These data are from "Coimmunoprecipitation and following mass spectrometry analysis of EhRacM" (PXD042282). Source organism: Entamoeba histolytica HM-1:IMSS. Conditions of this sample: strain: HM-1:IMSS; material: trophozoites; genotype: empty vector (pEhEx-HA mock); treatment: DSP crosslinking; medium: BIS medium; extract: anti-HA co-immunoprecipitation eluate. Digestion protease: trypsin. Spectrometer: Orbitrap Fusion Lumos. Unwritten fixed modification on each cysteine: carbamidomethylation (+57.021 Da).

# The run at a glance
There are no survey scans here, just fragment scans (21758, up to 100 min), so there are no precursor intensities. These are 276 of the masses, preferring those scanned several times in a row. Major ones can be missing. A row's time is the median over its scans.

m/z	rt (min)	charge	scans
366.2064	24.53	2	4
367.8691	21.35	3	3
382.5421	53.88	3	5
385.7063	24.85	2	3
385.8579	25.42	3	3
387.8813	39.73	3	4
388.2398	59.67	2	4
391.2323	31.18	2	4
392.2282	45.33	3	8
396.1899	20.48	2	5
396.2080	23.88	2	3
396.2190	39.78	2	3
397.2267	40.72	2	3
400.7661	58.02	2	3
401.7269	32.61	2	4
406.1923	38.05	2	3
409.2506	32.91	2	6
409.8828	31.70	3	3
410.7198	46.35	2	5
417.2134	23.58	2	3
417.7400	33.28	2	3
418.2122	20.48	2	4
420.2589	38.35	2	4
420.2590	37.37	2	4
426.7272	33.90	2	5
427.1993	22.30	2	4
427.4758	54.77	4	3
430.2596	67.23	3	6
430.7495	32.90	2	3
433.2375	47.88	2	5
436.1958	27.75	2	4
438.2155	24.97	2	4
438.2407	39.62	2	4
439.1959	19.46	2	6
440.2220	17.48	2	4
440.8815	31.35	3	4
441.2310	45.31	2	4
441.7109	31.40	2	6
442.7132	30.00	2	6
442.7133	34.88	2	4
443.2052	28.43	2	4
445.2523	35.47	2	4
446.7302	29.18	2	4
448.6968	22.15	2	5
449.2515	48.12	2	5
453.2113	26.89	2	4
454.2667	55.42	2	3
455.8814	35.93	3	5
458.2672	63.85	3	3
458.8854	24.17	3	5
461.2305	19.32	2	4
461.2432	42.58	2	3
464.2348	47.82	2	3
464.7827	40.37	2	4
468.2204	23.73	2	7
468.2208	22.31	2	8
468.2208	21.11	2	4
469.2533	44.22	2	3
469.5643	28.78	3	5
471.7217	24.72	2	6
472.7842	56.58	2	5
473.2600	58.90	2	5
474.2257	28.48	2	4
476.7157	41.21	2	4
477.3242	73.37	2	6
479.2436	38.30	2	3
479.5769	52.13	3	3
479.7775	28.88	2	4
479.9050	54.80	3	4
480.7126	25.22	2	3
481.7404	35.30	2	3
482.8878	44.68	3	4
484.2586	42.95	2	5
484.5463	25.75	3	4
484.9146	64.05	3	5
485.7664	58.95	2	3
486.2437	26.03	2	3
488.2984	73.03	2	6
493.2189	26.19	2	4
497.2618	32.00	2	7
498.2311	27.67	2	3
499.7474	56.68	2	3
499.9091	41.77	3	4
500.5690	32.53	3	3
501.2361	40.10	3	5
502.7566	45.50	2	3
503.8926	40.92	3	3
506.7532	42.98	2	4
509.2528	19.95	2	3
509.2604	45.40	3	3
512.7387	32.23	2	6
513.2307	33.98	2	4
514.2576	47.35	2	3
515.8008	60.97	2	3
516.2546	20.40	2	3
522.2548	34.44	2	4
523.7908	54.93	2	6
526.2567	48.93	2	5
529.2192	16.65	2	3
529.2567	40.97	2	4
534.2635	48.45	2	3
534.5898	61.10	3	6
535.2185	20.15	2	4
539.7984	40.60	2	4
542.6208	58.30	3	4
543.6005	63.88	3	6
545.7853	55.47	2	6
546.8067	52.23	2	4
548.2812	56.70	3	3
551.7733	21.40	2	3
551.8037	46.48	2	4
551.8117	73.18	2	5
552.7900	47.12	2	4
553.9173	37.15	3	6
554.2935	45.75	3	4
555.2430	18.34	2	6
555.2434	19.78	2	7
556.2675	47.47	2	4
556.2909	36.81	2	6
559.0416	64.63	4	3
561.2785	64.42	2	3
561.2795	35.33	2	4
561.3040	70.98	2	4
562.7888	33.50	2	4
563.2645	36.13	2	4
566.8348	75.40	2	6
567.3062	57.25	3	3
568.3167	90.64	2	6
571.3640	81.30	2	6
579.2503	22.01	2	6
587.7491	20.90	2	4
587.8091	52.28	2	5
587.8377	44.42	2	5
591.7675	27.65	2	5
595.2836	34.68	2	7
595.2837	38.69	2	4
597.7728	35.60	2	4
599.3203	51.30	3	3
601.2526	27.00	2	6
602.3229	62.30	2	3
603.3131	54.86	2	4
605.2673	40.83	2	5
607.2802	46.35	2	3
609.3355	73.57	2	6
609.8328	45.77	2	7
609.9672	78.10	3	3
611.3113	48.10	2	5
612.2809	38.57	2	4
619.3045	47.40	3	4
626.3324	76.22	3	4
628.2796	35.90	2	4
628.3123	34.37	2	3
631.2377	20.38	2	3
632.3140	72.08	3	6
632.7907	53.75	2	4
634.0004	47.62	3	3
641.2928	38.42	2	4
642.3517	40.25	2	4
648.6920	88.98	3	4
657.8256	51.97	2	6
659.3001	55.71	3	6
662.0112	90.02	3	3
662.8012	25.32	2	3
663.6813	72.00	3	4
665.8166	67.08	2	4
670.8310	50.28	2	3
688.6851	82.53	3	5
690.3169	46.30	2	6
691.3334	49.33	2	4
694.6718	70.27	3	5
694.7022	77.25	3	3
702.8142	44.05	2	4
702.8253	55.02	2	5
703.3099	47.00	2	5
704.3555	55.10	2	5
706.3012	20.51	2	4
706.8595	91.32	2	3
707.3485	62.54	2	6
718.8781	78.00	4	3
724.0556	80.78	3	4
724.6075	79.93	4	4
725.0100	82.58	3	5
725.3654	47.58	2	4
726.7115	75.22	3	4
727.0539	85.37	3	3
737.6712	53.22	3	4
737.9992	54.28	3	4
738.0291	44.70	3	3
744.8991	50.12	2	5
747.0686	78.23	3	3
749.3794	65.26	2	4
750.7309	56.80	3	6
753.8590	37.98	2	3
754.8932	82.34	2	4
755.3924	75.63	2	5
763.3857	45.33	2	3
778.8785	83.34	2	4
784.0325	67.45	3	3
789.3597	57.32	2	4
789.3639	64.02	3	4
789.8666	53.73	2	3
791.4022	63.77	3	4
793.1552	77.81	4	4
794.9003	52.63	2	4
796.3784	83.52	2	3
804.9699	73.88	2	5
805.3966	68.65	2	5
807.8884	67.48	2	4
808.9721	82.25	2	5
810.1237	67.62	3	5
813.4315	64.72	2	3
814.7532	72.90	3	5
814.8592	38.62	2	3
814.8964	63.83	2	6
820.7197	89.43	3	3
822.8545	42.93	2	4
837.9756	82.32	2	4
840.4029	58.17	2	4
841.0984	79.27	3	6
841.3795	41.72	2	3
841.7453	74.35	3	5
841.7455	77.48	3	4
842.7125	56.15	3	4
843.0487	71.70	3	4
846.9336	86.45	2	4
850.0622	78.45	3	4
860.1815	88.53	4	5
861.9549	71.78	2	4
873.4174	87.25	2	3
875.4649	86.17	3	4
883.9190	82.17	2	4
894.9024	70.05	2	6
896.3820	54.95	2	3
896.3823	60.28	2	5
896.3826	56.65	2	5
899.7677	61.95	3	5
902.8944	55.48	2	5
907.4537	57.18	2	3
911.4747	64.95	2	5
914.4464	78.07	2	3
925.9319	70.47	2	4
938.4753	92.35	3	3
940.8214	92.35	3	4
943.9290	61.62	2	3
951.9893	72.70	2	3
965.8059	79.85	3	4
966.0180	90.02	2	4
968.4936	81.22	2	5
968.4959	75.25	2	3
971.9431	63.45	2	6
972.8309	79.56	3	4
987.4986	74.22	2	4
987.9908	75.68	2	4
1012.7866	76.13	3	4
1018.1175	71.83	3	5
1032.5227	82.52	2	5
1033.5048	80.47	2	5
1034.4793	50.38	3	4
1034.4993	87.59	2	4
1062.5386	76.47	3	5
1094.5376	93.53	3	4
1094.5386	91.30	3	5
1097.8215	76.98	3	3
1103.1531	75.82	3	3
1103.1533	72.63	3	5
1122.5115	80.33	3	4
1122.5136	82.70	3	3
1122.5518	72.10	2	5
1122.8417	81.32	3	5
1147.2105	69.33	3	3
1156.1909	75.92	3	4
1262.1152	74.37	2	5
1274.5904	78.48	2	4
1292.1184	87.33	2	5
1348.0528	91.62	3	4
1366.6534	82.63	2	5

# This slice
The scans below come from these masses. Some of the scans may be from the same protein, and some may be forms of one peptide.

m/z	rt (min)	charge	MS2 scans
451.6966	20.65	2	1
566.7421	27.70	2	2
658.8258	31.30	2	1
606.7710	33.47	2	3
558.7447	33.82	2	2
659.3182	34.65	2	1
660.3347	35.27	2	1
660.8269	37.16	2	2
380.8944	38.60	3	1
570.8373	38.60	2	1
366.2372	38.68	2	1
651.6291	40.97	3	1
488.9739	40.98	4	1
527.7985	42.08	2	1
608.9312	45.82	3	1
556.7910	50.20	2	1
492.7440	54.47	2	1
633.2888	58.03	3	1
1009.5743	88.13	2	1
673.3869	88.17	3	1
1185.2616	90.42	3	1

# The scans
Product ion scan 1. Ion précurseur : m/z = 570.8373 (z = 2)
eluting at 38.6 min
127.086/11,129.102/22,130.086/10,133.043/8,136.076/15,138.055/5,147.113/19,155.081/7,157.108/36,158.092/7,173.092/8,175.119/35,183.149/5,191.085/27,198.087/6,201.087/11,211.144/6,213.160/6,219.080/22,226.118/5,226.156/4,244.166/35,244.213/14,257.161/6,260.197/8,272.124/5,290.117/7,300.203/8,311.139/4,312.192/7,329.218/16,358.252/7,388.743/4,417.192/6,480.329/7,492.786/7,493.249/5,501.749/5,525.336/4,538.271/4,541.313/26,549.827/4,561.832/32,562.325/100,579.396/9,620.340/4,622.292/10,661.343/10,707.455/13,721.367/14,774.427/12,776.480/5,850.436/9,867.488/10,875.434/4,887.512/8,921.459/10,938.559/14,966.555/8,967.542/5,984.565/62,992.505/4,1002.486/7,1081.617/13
What each peak is: 133.04: immonium C(cam), 157.11: y1-18, 158.09: y1-17, 175.12: y1, 183.15: int PL-28, 211.14: int PL, 213.16: int IV, 257.16: y2-17, 417.19: y3-17, 480.33: b4, 492.79: y8(2+), 561.83: prec-18(2+), 562.33: prec-17(2+), 579.40: b5, 661.34: y5, 707.46: b6, 774.43: y6, 867.49: b7, 887.51: y7, 938.56: a8, 966.56: b8, 967.54: y8-17, 984.57: y8
Match: RPLIVQCVR, 99%

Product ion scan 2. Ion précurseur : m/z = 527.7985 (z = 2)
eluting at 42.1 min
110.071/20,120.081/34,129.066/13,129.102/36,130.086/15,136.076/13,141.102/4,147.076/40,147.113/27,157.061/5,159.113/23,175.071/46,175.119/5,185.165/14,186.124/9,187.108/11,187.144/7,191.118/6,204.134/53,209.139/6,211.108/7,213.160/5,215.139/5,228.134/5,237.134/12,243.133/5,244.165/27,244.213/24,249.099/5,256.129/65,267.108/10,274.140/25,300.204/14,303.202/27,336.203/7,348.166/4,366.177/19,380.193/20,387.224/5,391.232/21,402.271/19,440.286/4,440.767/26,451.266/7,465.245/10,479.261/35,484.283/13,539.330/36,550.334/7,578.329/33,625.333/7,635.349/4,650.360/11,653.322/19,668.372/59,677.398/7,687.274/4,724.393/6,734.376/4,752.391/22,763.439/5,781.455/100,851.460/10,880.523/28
What each peak is: 110.07: immonium H, 129.10: y1-18, 130.09: y1-17, 147.08: a2, 147.11: y1, 157.06: b2-18, 175.07: b2, 185.17: int VL-28, 186.12: y2-18, 187.11: y2-17, 204.13: y2, 209.14: int HV-28, 213.16: int VL, 215.14: int LE-28, 237.13: int HV, 243.13: int LE, 249.10: int EH-18, 256.13: b3-18, 267.11: int EH, 274.14: b3, 303.20: y3, 336.20: int HVV, 348.17: int EHV-18, 366.18: int EHV, 380.19: int LEH, 387.22: b4, 391.23: y7(2+), 402.27: y4, 440.77: y8(2+), 465.25: int EHVV, 479.26: int VLEH, 484.28: y9(2+), 539.33: y5, 625.33: a6, 650.36: y6-18, 653.32: b6, 668.37: y6, 724.39: a7, 734.38: b7-18, 752.39: b7, 763.44: y7-18, 781.46: y7, 851.46: b8, 880.52: y8
Match: SSVLEHVVGK, 99%

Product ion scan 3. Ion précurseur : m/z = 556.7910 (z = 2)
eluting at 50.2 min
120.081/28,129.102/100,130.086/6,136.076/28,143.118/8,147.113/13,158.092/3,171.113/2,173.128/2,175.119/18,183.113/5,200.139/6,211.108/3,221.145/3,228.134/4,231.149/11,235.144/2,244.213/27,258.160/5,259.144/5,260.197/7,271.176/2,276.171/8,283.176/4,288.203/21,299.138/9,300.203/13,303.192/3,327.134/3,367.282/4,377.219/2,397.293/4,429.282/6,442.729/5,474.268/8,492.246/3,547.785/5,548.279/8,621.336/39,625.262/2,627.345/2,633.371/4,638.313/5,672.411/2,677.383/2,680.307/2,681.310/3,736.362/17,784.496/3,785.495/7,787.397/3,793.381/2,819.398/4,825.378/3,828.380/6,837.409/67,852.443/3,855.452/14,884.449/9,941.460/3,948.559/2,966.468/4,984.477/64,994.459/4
What each peak is: 120.08: immonium F, 158.09: y1-17, 175.12: y1, 258.16: b2-18, 259.14: b2-17, 271.18: y2-17, 276.17: b2, 288.20: y2, 377.22: b3, 474.27: y4, 492.25: b4, 547.79: prec-18(2+), 548.28: prec-17(2+), 621.34: y5, 736.36: y6, 819.40: y7-18, 825.38: b7, 837.41: y7, 966.47: y8-18, 984.48: y8
Match: KFTDFGEIR, 99%

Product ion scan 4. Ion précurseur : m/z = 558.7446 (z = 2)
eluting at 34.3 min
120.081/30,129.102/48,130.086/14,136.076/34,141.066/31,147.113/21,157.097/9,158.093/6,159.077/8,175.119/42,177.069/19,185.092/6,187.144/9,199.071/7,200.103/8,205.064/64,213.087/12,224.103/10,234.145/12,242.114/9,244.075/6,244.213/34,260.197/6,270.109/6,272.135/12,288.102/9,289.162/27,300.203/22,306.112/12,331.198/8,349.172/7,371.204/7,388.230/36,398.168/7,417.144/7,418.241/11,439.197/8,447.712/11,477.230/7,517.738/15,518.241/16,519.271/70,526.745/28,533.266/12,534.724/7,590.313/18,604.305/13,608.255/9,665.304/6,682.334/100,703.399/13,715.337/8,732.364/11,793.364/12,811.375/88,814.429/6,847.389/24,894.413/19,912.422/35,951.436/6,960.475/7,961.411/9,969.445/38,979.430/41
What each peak is: 136.08: immonium Y, 141.07: b2-64, 158.09: y1-17, 159.08: int GT, 175.12: y1, 177.07: a2, 205.06: b2, 242.11: b3-64, 272.14: y2-17, 288.10: b3-18, 289.16: y2, 306.11: b3, 371.20: y3-17, 388.23: y3, 417.14: b4-18, 447.71: y7-18(2+), 519.27: y4, 526.75: prec-64(2+), 665.30: y5-17, 682.33: y5, 793.36: y6-18, 811.38: y6, 894.41: y7-18, 912.42: y7, 951.44: y8-18, 969.45: y8
Match: M[Oxidation]GTEYMVNR, 99%

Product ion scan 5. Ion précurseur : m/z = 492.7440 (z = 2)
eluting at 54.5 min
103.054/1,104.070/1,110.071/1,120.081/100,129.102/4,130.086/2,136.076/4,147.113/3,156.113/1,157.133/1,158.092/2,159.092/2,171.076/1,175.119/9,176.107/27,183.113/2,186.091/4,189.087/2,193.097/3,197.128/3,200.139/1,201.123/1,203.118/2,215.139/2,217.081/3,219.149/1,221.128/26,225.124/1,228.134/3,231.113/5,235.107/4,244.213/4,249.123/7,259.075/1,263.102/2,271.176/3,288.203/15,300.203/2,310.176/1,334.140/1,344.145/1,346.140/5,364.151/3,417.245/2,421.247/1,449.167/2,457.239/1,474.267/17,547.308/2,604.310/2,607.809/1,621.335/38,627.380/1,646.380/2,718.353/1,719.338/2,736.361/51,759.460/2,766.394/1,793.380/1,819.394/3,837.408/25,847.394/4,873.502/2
Relative to scan 3, the neutral mass is about 128.09 Da lighter. Shared peaks include scan 3's y1, y2, y4, y5, y6 and y7. Moved by the same mass: that scan's b3 to 249.12 (b2 here), b4 to 364.15 (b3 here).
What each peak is: 120.08: immonium F, 158.09: y1-17, 175.12: y1, 189.09: int TD-28, 217.08: int TD, 221.13: a2, 231.11: b2-18, 235.11: int DF-28, 249.12: b2, 263.10: int DF, 271.18: y2-17, 288.20: y2, 334.14: int FGE, 346.14: b3-18, 364.15: b3, 417.25: y3, 449.17: int DFGE, 457.24: y4-17, 474.27: y4, 604.31: y5-17, 621.34: y5, 718.35: y6-18, 719.34: y6-17, 736.36: y6, 819.39: y7-18, 837.41: y7
Match: FTDFGEIR, 99%

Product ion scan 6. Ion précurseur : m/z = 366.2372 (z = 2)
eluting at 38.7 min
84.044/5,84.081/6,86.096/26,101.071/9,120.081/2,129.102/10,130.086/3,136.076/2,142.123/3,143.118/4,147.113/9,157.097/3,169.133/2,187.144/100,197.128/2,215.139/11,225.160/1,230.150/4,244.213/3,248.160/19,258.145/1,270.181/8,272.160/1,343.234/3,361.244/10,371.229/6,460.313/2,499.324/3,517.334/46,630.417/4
What each peak is: 84.08: immonium K-17, 86.10: immonium L/I, 129.10: y1-18, 130.09: y1-17, 147.11: y1, 157.10: int GV, 187.14: a2, 197.13: b2-18, 215.14: b2, 230.15: y2-18, 248.16: y2, 270.18: int IGV, 272.16: b3, 343.23: y3-18, 361.24: y3, 371.23: b4, 460.31: y4, 499.32: y5-18, 517.33: y5, 630.42: y6
Match: TIGVLTK, 99%

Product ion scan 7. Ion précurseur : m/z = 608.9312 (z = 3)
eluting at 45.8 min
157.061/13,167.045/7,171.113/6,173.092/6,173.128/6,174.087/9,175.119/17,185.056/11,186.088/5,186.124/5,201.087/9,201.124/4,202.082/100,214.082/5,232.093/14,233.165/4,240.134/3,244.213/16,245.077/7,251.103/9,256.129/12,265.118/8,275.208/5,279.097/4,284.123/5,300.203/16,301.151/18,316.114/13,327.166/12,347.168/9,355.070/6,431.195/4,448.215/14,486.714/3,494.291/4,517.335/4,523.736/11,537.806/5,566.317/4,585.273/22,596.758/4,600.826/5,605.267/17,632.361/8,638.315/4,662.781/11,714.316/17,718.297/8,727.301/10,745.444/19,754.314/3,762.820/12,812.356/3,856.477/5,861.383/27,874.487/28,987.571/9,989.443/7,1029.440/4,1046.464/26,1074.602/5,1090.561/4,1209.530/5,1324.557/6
What each peak is: 171.11: int VA, 173.09: int AE-28, 174.09: y3(2+), 175.12: y1, 185.06: b2-17, 186.09: int GQ, 201.09: int AE, 202.08: b2, 245.08: int ED, 251.10: int DY-28, 279.10: int DY, 284.12: b3-17, 301.15: b3, 316.11: int AED, 347.17: y3, 431.20: y7(2+), 448.22: y4, 486.71: y8-17(2+), 523.74: y9(2+), 585.27: y5, 596.76: y10-17(2+), 605.27: y10(2+), 662.78: y11(2+), 714.32: y6, 718.30: y12-18(2+), 727.30: y12(2+), 754.31: y13-17(2+), 762.82: y13(2+), 812.36: y14(2+), 861.38: y7, 989.44: y8, 1029.44: y9-17, 1046.46: y9, 1209.53: y10, 1324.56: y11
Match: SNVAEDYGQFEHTGDR, 99%
Likely co-fragmented peptide: SGSLELDELKK/2 at m/z 609.83, with 232.09: b3, 275.21: y2, 517.34: y4, 632.36: y5, 745.44: y6, 874.49: y7, 987.57: y8, 1074.60: y9

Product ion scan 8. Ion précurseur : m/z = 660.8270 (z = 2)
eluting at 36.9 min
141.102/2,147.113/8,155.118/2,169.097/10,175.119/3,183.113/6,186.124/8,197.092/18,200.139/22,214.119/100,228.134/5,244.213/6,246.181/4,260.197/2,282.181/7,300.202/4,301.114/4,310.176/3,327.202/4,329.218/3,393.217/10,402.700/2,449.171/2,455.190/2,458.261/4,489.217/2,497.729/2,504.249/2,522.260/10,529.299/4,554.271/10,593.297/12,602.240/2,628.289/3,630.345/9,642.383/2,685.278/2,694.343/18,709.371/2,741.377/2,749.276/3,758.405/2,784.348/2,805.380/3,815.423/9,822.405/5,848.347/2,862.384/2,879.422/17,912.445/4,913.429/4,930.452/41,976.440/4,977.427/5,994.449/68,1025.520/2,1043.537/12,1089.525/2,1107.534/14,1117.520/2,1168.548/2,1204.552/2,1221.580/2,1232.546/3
What each peak is: 147.11: y1, 186.12: a2, 197.09: b2-17, 200.14: int NI-28, 214.12: b2, 228.13: int NI, 246.18: y2, 301.11: int N[Deamidated]GQ, 310.18: b3-17, 327.20: b3, 329.22: y3-64, 393.22: y3, 402.70: y7-18(2+), 449.17: int TAEM[Oxidation], 458.26: y4-64, 489.22: y9-17(2+), 497.73: y9(2+), 504.25: y4-18, 522.26: y4, 529.30: y5-64, 554.27: y10(2+), 593.30: y5, 630.35: y6-64, 694.34: y6, 758.41: y7-64, 805.38: y7-17, 815.42: y8-64, 822.41: y7, 879.42: y8, 930.45: y9-64, 976.44: y9-18, 977.43: y9-17, 994.45: y9, 1043.54: y10-64, 1089.53: y10-18, 1107.53: y10, 1204.55: y11-17, 1221.58: y11
Match: VNIN[Deamidated]GQTAEM[Oxidation]VK, 99%

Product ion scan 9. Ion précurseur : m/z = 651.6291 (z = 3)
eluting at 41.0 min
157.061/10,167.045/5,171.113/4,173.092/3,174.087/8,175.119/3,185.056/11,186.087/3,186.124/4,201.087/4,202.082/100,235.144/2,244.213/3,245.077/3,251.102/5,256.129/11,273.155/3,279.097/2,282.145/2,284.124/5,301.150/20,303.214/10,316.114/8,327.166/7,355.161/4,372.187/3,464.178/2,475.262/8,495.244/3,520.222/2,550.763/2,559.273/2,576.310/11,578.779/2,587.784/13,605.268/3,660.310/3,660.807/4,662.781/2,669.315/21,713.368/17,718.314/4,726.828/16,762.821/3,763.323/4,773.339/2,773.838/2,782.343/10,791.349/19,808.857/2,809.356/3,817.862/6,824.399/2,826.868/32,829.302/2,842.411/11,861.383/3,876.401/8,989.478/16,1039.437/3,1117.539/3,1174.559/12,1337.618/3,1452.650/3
Against scan 7, the neutral mass is about 128.09 Da heavier. The peaks in common include scan 7's b2 and b3. Moved by the same mass: scan 7's y1 to 303.21 (y2 here), y3 to 475.26 (y4 here), y4 to 576.31 (y5 here), y5 to 713.37 (y6 here), y6 to 842.41 (y7 here).
What each peak is: 171.11: int VA, 173.09: int AE-28, 174.09: a2, 185.06: b2-17, 186.09: int GQ, 201.09: int AE, 202.08: b2, 245.08: int ED, 251.10: int DY-28, 273.16: a3, 279.10: int DY, 284.12: b3-17, 301.15: b3, 303.21: y2, 316.11: int AED, 355.16: b4-17, 372.19: b4, 464.18: int DYGQ, 475.26: y4, 495.24: y8(2+), 550.76: y9-17(2+), 559.27: y9(2+), 576.31: y5, 578.78: y10-18(2+), 587.78: y10(2+), 660.31: y11-18(2+), 660.81: y11-17(2+), 669.32: y11(2+), 713.37: y6, 718.31: y12-17(2+), 726.83: y12(2+), 782.34: y13-18(2+), 791.35: y13(2+), 817.86: y14-18(2+), 824.40: y7-18, 826.87: y14(2+), 842.41: y7, 876.40: y15(2+), 989.48: y8, 1117.54: y9, 1174.56: y10, 1337.62: y11, 1452.65: y12
Match: SNVAEDYGQFEHTGDRK, 99%

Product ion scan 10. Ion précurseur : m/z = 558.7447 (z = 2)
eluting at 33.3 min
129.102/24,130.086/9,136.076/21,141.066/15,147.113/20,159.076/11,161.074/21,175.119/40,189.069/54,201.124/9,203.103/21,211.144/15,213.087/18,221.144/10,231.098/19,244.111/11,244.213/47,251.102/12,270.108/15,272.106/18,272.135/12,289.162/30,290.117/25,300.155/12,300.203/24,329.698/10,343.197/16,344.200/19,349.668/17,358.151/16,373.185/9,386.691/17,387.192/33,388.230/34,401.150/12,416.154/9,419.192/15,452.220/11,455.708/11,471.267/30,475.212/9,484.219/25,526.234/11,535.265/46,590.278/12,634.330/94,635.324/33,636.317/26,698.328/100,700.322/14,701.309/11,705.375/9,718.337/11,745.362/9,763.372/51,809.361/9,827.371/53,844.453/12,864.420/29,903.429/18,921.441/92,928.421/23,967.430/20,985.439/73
The same precursor as scan 4. A modification may sit on another residue here, which would move the fragments between the two sites. The peaks in common include that scan's y1, y2 and y3.
What each peak is: 136.08: immonium Y, 141.07: int GT-18, 159.08: int GT, 161.07: a2, 175.12: y1, 189.07: b2, 203.10: int TE-28, 213.09: int TE-18, 231.10: int TE, 272.11: b3-18, 272.14: y2-17, 289.16: y2, 290.12: b3, 349.67: y5(2+), 388.23: y3, 401.15: b4-18, 455.71: y7-18(2+), 471.27: y4-64, 484.22: y8-18(2+), 535.27: y4, 634.33: y5-64, 698.33: y5, 763.37: y6-64, 809.36: y6-18, 827.37: y6, 864.42: y7-64, 921.44: y8-64, 928.42: y7, 967.43: y8-18, 985.44: y8
Match: MGTEYM[Oxidation]VNR, 99%

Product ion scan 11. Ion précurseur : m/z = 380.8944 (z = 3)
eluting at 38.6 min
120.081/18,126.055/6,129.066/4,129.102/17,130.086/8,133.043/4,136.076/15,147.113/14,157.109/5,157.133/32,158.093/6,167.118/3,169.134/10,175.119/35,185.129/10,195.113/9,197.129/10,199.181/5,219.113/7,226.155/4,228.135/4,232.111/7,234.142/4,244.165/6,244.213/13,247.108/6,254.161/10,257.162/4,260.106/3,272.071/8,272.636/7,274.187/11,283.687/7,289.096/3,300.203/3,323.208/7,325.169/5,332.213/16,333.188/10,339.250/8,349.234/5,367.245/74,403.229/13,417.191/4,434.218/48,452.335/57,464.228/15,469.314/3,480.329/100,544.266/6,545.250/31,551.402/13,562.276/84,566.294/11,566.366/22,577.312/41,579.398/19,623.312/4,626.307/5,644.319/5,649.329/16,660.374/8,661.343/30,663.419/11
The same neutral mass as scan 1, in a different charge state and at about the same time. Shared peaks include that scan's b4, b5, y1 and y5.
What each peak is: 133.04: immonium C(cam), 157.11: y1-18, 158.09: y1-17, 175.12: y1, 228.14: int VQ, 232.11: int CV-28, 254.16: b2, 257.16: y2-17, 260.11: int CV, 274.19: y2, 289.10: int QC, 339.25: a3, 349.23: b3-18, 367.25: b3, 417.19: y3-17, 434.22: y3, 452.34: a4, 480.33: b4, 544.27: y4-18, 545.25: y4-17, 551.40: a5, 562.28: y4, 579.40: b5, 644.32: y5-17, 661.34: y5
Match: RPLIVQCVR, 99%

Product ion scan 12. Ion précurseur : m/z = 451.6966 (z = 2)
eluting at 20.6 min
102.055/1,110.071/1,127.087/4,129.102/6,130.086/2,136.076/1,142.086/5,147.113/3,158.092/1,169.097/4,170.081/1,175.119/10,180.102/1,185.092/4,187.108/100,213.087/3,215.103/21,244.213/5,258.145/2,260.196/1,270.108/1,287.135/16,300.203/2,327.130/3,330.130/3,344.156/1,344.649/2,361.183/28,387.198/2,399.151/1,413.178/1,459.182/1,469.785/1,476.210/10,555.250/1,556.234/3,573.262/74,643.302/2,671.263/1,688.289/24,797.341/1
What each peak is: 102.06: immonium E, 158.09: y1-17, 175.12: y1, 185.09: int DP-28, 187.11: a2, 213.09: int DP, 215.10: b2, 270.11: int PDG, 287.14: y5(2+), 330.13: b3, 344.16: y3-17, 344.65: y6(2+), 361.18: y3, 399.15: int PDGE, 459.18: y4-17, 476.21: y4, 555.25: y5-18, 556.23: y5-17, 573.26: y5, 671.26: y6-17, 688.29: y6
Match: DVDPDGER, 99%

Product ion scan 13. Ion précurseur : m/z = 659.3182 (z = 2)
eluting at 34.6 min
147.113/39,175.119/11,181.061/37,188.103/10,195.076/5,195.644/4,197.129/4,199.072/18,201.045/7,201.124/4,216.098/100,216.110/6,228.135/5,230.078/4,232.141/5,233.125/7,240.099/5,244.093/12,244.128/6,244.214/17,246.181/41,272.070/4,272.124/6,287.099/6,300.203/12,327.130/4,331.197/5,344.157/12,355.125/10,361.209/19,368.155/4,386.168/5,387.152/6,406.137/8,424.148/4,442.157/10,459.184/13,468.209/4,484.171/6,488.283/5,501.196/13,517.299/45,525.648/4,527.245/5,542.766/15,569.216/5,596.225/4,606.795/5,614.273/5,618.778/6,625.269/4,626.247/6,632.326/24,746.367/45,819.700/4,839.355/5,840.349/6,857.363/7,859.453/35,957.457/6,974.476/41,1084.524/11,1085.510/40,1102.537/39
What each peak is: 147.11: y1, 188.10: a2, 199.07: b2-17, 216.10: b2, 228.14: int IN, 230.08: int NN[Deamidated], 244.09: int QD, 246.18: y2, 272.12: int N[Deamidated]GV, 287.10: int NN[Deamidated]G, 327.13: b3-17, 344.16: b3, 361.21: y3, 386.17: int NN[Deamidated]GV, 387.15: int N[Deamidated]GVD, 442.16: b4-17, 459.18: b4, 517.30: y5, 542.77: y10-18(2+), 606.80: y11-18(2+), 632.33: y6, 746.37: y7, 840.35: b8-18, 859.45: y8, 957.46: y9-17, 974.48: y9, 1084.52: y10-18, 1085.51: y10-17, 1102.54: y10
Match: SQQDINN[Deamidated]GVDVK, 99%

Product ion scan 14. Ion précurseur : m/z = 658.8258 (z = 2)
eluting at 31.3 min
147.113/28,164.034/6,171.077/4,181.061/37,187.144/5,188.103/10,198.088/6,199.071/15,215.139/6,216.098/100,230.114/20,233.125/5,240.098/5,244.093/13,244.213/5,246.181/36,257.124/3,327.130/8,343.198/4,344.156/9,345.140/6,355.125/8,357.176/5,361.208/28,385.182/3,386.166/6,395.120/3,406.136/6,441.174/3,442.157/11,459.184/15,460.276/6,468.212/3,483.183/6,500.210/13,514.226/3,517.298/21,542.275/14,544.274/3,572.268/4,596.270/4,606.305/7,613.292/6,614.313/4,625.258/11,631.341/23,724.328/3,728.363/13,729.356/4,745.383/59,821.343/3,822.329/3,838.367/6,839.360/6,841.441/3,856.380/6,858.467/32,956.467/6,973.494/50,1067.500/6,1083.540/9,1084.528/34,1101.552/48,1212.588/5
Compared with scan 13, the neutral mass is about 0.98 Da lighter. The peaks in common include scan 13's b2, b3, b4, y1, y2, y3 and y5. Moved by the same mass: that scan's y6 to 631.34, y7 to 745.38, y8 to 858.47, y9 to 973.49, y10 to 1101.55.
What each peak is: 147.11: y1, 188.10: a2, 198.09: b2-18, 199.07: b2-17, 216.10: b2, 244.09: int QD, 246.18: y2, 257.12: int QQ, 327.13: b3-17, 343.20: y3-18, 344.16: b3, 357.18: int QDI, 361.21: y3, 385.18: int NNGV, 386.17: int NGVD, 441.17: b4-18, 442.16: b4-17, 459.18: b4, 460.28: y4, 517.30: y5, 542.28: y10-18(2+), 544.27: a5, 572.27: b5, 606.31: y11-18(2+), 614.31: y6-17, 631.34: y6, 728.36: y7-17, 745.38: y7, 839.36: b8-18, 841.44: y8-17, 858.47: y8, 956.47: y9-17, 973.49: y9, 1083.54: y10-18, 1084.53: y10-17, 1101.55: y10, 1212.59: y11-17
Match: SQQDINNGVDVK, 99%

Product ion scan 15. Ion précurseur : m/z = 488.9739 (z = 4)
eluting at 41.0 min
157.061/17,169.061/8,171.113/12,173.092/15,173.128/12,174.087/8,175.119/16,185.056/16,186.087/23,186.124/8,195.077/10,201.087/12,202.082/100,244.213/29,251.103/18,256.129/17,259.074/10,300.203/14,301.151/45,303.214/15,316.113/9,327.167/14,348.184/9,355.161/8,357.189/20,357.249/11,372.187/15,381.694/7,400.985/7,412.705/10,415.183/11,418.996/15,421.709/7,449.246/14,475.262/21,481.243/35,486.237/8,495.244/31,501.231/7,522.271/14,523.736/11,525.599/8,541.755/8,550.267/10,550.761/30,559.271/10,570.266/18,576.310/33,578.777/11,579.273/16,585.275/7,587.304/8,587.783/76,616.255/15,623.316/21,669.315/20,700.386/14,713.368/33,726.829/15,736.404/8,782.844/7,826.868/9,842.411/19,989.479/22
Same neutral mass as scan 9, at another charge and at about the same time. Shared peaks include that scan's y7, y8, y8(2+), y9(2+), y10(2+), y11(2+), y12(2+) and y14(2+).
What each peak is: 171.11: int VA, 173.09: int AE-28, 174.09: a2, 185.06: b2-17, 186.09: int GQ, 201.09: int AE, 202.08: b2, 301.15: b3, 303.21: y2, 316.11: int AED, 348.18: y6-18(2+), 355.16: b4-17, 357.19: y6(2+), 372.19: b4, 412.71: y7-18(2+), 415.18: int VAED, 421.71: y7(2+), 475.26: y4, 486.24: y8-18(2+), 495.24: y8(2+), 501.23: b5, 550.27: y9-18(2+), 550.76: y9-17(2+), 559.27: y9(2+), 576.31: y5, 578.78: y10-18(2+), 579.27: y10-17(2+), 587.78: y10(2+), 616.26: b6, 669.32: y11(2+), 713.37: y6, 726.83: y12(2+), 782.84: y13-17(2+), 826.87: y14(2+), 842.41: y7, 989.48: y8
Match: SNVAEDYGQFEHTGDRK, 99%

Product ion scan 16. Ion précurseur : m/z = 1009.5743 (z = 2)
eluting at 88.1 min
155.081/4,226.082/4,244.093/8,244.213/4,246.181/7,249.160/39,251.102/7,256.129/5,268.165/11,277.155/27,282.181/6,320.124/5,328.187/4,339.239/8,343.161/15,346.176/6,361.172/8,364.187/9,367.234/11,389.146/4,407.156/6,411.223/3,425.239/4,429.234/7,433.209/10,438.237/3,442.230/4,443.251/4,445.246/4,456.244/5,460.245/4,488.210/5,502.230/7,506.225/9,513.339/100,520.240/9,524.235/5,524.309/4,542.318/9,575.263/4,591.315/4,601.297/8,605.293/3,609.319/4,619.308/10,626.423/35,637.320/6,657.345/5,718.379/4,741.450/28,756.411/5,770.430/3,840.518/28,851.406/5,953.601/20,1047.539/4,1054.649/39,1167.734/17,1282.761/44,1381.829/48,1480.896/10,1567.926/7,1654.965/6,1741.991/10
What each peak is: 155.08: int PG, 246.18: y2, 249.16: a2, 251.10: int YS, 268.17: int LPG, 277.16: b2, 328.19: int VDL, 346.18: b3-18, 361.17: int SSSV, 364.19: b3, 367.23: int PGLV, 425.24: int VDLP, 429.23: int VDLT, 433.21: b4-18, 443.25: int DLTL, 513.34: y5, 520.24: b5-18, 609.32: a6, 619.31: b6-18, 626.42: y6, 637.32: b6, 718.38: b7-18, 741.45: y7, 840.52: y8, 851.41: b8, 953.60: y9, 1047.54: b10-18, 1054.65: y10, 1167.73: y11, 1282.76: y12, 1381.83: y13, 1480.90: y14, 1567.93: y15, 1654.97: y16, 1741.99: y17
Match: IYSSSVVDLTLVDLPGLVK, 99%

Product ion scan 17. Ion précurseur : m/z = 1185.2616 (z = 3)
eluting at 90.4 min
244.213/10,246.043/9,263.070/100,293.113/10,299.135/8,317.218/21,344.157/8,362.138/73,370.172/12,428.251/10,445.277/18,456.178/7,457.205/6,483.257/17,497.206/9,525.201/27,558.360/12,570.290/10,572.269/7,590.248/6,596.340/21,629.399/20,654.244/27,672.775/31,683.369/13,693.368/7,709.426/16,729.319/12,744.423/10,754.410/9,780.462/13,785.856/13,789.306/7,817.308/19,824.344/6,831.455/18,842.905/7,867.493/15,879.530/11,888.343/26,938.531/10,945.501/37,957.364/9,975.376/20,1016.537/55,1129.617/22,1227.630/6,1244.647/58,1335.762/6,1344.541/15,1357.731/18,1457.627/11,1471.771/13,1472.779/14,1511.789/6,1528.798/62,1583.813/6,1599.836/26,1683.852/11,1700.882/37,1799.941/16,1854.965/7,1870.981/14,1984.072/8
What each peak is: 263.07: b2, 293.11: int YE, 299.14: int PSN, 317.22: y3, 344.16: int TAGN, 362.14: b3, 370.17: int PSNA, 428.25: y4-17, 445.28: y4, 456.18: int YEY, 483.26: int PSNAL, 497.21: a4, 525.20: b4, 558.36: y5, 590.25: b5-64, 596.34: int PSNALI, 629.40: y6, 654.24: b5, 744.42: y7, 789.31: a6, 817.31: b6, 824.34: b7-64, 831.46: y8, 888.34: b7, 945.50: y9, 957.36: b8-18, 975.38: b8, 1016.54: y10, 1129.62: y11, 1227.63: y12-17, 1244.65: y12, 1344.54: b12, 1357.73: y13, 1457.63: b13, 1471.77: y14, 1472.78: y14 13C, 1528.80: y15, 1599.84: y16, 1683.85: y17-17, 1700.88: y17, 1799.94: y18, 1870.98: y19, 1984.07: y20
Match: DM[Oxidation]VYEYASPSNALILAVTAGNIDIANSDALQVAK, 99%

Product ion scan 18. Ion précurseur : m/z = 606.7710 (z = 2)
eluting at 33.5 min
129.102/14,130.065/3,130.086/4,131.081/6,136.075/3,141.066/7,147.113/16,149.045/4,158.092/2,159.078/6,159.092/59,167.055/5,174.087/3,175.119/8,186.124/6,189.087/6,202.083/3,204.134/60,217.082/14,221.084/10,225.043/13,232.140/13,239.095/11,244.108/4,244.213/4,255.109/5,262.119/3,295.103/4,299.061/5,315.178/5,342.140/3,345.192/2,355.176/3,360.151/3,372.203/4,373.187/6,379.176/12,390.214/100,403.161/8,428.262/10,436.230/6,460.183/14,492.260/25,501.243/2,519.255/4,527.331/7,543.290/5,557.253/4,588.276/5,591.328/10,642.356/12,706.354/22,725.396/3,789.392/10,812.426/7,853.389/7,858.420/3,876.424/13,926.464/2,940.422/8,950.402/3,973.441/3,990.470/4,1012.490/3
What each peak is: 131.08: a2, 141.07: b2-18, 158.09: y1-17, 159.08: b2, 175.12: y1, 232.14: y2, 255.11: b3-18, 315.18: y3-64, 342.14: b4-18, 360.15: b4, 379.18: y3, 428.26: y4-64, 492.26: y4, 527.33: y5-64, 591.33: y5, 642.36: y6-64, 706.35: y6, 789.39: y7-64, 853.39: y7, 876.42: y8-64, 940.42: y8, 990.47: y9-64
Match: GTNSM[Oxidation]DVLM[Oxidation]GR, 99%

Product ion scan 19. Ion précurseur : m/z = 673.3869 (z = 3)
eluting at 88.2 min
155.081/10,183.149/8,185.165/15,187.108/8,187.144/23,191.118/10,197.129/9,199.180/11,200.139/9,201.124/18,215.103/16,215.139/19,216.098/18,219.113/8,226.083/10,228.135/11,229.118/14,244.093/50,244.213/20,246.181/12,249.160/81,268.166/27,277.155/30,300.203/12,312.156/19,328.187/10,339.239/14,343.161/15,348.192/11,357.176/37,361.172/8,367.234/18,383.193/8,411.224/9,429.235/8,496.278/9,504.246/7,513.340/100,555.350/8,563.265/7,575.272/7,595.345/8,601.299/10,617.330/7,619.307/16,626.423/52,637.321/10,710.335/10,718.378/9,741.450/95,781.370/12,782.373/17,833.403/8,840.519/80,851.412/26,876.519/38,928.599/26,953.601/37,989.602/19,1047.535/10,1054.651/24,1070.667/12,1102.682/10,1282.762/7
The same neutral mass as scan 16, in a different charge state and at about the same time. Shared peaks include scan 16's y2, y5, y6, y7, y8, y9, y10 and y12.
What each peak is: 155.08: int PG, 187.11: int SV, 187.14: int LT-28, 197.13: int LT-18, 201.12: int DL-28, 215.10: int VD, 215.14: int LT, 229.12: int DL, 246.18: y2, 249.16: a2, 268.17: int LPG, 277.16: b2, 328.19: int VDL, 361.17: int SSSV, 367.23: int PGLV, 383.19: int DLPG, 429.24: int VDLT, 513.34: y5, 619.31: b6-18, 626.42: y6, 637.32: b6, 718.38: b7-18, 741.45: y7, 833.40: b8-18, 840.52: y8, 851.41: b8, 953.60: y9, 1047.54: b10-18, 1054.65: y10, 1282.76: y12
Match: IYSSSVVDLTLVDLPGLVK, 99%
Likely co-fragmented peptide: NELIFLENILK/2 at m/z 673.39, with 244.09: b2, 357.18: b3, 617.33: b5, 876.52: y7, 989.60: y8, 1102.68: y9

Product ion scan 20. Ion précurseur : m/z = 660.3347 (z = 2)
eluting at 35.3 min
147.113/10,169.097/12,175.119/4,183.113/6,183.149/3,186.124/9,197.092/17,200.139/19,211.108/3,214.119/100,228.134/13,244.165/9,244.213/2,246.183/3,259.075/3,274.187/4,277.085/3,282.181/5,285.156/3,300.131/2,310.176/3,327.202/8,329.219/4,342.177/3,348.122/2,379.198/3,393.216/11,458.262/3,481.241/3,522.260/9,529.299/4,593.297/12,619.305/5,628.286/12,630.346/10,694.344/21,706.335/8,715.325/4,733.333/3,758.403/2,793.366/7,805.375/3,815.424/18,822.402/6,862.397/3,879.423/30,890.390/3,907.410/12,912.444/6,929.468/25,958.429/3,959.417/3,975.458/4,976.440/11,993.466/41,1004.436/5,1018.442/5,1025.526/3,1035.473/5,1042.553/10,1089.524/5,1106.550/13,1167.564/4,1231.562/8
Compared with scan 8, the neutral mass is about 0.98 Da lighter. Recurring here: scan 8's y1, y2, y3, y4, y5, y6, y7 and y8. Moved by the same mass: that scan's y9 to 993.47, y10 to 1106.55.
What each peak is: 147.11: y1, 186.12: a2, 197.09: b2-17, 200.14: int NI-28, 214.12: b2, 228.13: int NI, 246.18: y2, 259.08: int EM[Oxidation]-18, 277.09: int EM[Oxidation], 285.16: int ING, 300.13: int NGQ, 310.18: b3-17, 327.20: b3, 329.22: y3-64, 342.18: int NIN, 348.12: int AEM[Oxidation], 393.22: y3, 458.26: y4-64, 481.24: b5-17, 522.26: y4, 529.30: y5-64, 593.30: y5, 630.35: y6-64, 694.34: y6, 758.40: y7-64, 805.38: y7-17, 815.42: y8-64, 822.40: y7, 862.40: y8-17, 879.42: y8, 929.47: y9-64, 975.46: y9-18, 976.44: y9-17, 993.47: y9, 1042.55: y10-64, 1089.52: y10-17, 1106.55: y10
Match: VNINGQTAEM[Oxidation]VK, 99%

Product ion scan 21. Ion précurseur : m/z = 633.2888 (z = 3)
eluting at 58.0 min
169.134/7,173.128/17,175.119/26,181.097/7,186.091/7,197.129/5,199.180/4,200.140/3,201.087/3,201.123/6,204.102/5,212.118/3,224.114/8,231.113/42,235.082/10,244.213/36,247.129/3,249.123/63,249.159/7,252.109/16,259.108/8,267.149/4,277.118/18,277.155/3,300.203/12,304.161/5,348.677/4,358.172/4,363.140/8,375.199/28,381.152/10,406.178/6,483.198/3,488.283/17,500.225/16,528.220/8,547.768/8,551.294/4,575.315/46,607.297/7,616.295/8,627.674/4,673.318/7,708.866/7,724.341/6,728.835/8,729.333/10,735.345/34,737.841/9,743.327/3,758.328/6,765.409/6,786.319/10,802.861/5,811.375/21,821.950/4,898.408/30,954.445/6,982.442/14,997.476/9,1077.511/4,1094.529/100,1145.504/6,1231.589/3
What each peak is: 169.13: int PV-28, 173.13: int SI-28, 175.12: y1, 197.13: int PV, 201.09: int AE, 201.12: int SI, 224.11: int NH-28, 249.12: a2, 252.11: int NH, 259.11: b2-18, 277.12: b2, 304.16: y2, 358.17: y3-17, 363.14: int ENH-18, 375.20: y3, 381.15: int ENH, 406.18: b3-18, 488.28: y4, 528.22: int FENH, 547.77: y9(2+), 575.32: y5, 607.30: y10-18(2+), 616.30: y10(2+), 673.32: y11(2+), 728.84: y12-18(2+), 729.33: y12-17(2+), 735.35: y6, 737.84: y12(2+), 786.32: b6-18, 802.86: y13-17(2+), 811.38: y13(2+), 898.41: y7, 982.44: b8-18, 997.48: y8, 1077.51: y9-17, 1094.53: y9, 1145.50: b9-18, 1231.59: y10
Match: EFFENHPVYCSIAER, 99%

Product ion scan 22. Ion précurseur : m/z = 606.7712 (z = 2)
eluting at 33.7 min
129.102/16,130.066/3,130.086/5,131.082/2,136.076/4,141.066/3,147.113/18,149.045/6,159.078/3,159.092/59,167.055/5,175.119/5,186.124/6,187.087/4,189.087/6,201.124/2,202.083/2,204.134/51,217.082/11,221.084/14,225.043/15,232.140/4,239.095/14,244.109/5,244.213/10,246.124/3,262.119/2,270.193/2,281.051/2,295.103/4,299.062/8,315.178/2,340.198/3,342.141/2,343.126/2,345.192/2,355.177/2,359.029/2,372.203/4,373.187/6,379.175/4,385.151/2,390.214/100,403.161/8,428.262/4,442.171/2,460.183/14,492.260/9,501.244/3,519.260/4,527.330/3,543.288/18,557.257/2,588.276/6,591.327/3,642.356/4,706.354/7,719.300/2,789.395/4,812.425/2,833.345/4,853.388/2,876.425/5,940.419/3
Same precursor as scan 18 and at about the same time. The peaks in common include that scan's y1, y2, y3, y4, y5, y6, y7 and y8.
What each peak is: 131.08: a2, 141.07: b2-18, 159.08: b2, 175.12: y1, 232.14: y2, 315.18: y3-64, 342.14: b4-18, 343.13: b4-17, 379.18: y3, 428.26: y4-64, 492.26: y4, 527.33: y5-64, 591.33: y5, 642.36: y6-64, 706.35: y6, 789.40: y7-64, 853.39: y7, 876.43: y8-64, 940.42: y8
Match: GTNSM[Oxidation]DVLM[Oxidation]GR, 90%

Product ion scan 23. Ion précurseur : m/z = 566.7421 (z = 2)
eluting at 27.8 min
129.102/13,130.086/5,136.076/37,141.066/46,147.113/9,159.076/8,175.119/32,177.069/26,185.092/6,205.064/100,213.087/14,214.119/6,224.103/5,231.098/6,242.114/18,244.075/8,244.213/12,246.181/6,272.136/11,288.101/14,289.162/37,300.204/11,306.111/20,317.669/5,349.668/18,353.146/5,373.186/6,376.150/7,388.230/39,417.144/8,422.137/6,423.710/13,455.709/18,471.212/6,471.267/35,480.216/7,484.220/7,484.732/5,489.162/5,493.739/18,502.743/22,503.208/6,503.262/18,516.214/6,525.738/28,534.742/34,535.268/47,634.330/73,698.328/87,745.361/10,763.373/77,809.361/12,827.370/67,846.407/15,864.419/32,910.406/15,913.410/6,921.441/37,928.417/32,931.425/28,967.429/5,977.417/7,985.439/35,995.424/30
Against scan 10, this peptide measures about 15.99 Da heavier. The peaks in common include scan 10's y2, y3, y4, y5, y5(2+), y6, y7 and y8. Shifted by that mass: scan 10's b2 to 205.06, b3 to 306.11.
What each peak is: 136.08: immonium Y, 141.07: b2-64, 159.08: int GT, 175.12: y1, 177.07: a2, 205.06: b2, 213.09: int TE-18, 214.12: int VN, 231.10: int TE, 242.11: b3-64, 272.14: y2-17, 288.10: b3-18, 289.16: y2, 306.11: b3, 317.67: y5-64(2+), 349.67: y5(2+), 388.23: y3, 417.14: b4-18, 455.71: y7-18(2+), 471.27: y4-64, 484.22: y8-18(2+), 534.74: prec-64(2+), 535.27: y4, 634.33: y5-64, 698.33: y5, 763.37: y6-64, 809.36: y6-18, 827.37: y6, 864.42: y7-64, 910.41: y7-18, 921.44: y8-64, 928.42: y7, 967.43: y8-18, 985.44: y8
Match: M[Oxidation]GTEYM[Oxidation]VNR, 99%

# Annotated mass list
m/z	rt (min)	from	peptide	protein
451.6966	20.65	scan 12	DVDPDGER	Dynamin-like protein (C4M3R5)
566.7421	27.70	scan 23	M[Oxidation]GTEYM[Oxidation]VNR	Dynamin-like protein (C4M3R5)
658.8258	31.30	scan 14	SQQDINNGVDVK	Dynamin-like protein (C4M3R5)
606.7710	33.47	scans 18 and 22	GTNSM[Oxidation]DVLM[Oxidation]GR	Dynamin-like protein (C4M3R5)
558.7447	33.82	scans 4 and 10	M[Oxidation]GTEYMVNR	Dynamin-like protein (C4M3R5)
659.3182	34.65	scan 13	SQQDINN[Deamidated]GVDVK	Dynamin-like protein (C4M3R5)
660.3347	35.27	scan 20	VNINGQTAEM[Oxidation]VK	Dynamin-like protein (C4M3R5)
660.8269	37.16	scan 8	VNIN[Deamidated]GQTAEM[Oxidation]VK	Dynamin-like protein (C4M3R5)
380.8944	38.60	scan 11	RPLIVQCVR	Dynamin-like protein (C4M3R5)
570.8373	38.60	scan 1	RPLIVQCVR	Dynamin-like protein (C4M3R5)
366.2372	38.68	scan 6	TIGVLTK	Dynamin-like protein (C4M3R5)
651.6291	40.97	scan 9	SNVAEDYGQFEHTGDRK	Dynamin-like protein (C4M3R5)
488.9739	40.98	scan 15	SNVAEDYGQFEHTGDRK	Dynamin-like protein (C4M3R5)
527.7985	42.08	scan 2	SSVLEHVVGK	Dynamin-like protein (C4M3R5)
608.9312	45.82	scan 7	SNVAEDYGQFEHTGDR	Dynamin-like protein (C4M3R5)
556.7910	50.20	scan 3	KFTDFGEIR	Dynamin-like protein (C4M3R5)
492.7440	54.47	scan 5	FTDFGEIR	Dynamin-like protein (C4M3R5)
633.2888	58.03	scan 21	EFFENHPVYCSIAER	Dynamin-like protein (C4M3R5)
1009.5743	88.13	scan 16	IYSSSVVDLTLVDLPGLVK	Dynamin-like protein (C4M3R5)
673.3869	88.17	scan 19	IYSSSVVDLTLVDLPGLVK	Dynamin-like protein (C4M3R5)
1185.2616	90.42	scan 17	DM[Oxidation]VYEYASPSNALILAVTAGNIDIANSDALQVAK	Dynamin-like protein (C4M3R5)

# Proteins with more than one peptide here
- Scans 1, 2, 3, 4, 5, 6, 7, 8, 9, 10, 11, 12, 13, 14, 15, 16, 17, 18, 19, 20, 21, 22 and 23: 15 peptides of Dynamin-like protein (EHI_052740, C4M3R5). These scans cover residues 40-49, 62-95, 120-150, 154-202, 209-219, 234-245 and 253-276 of its 663 residues.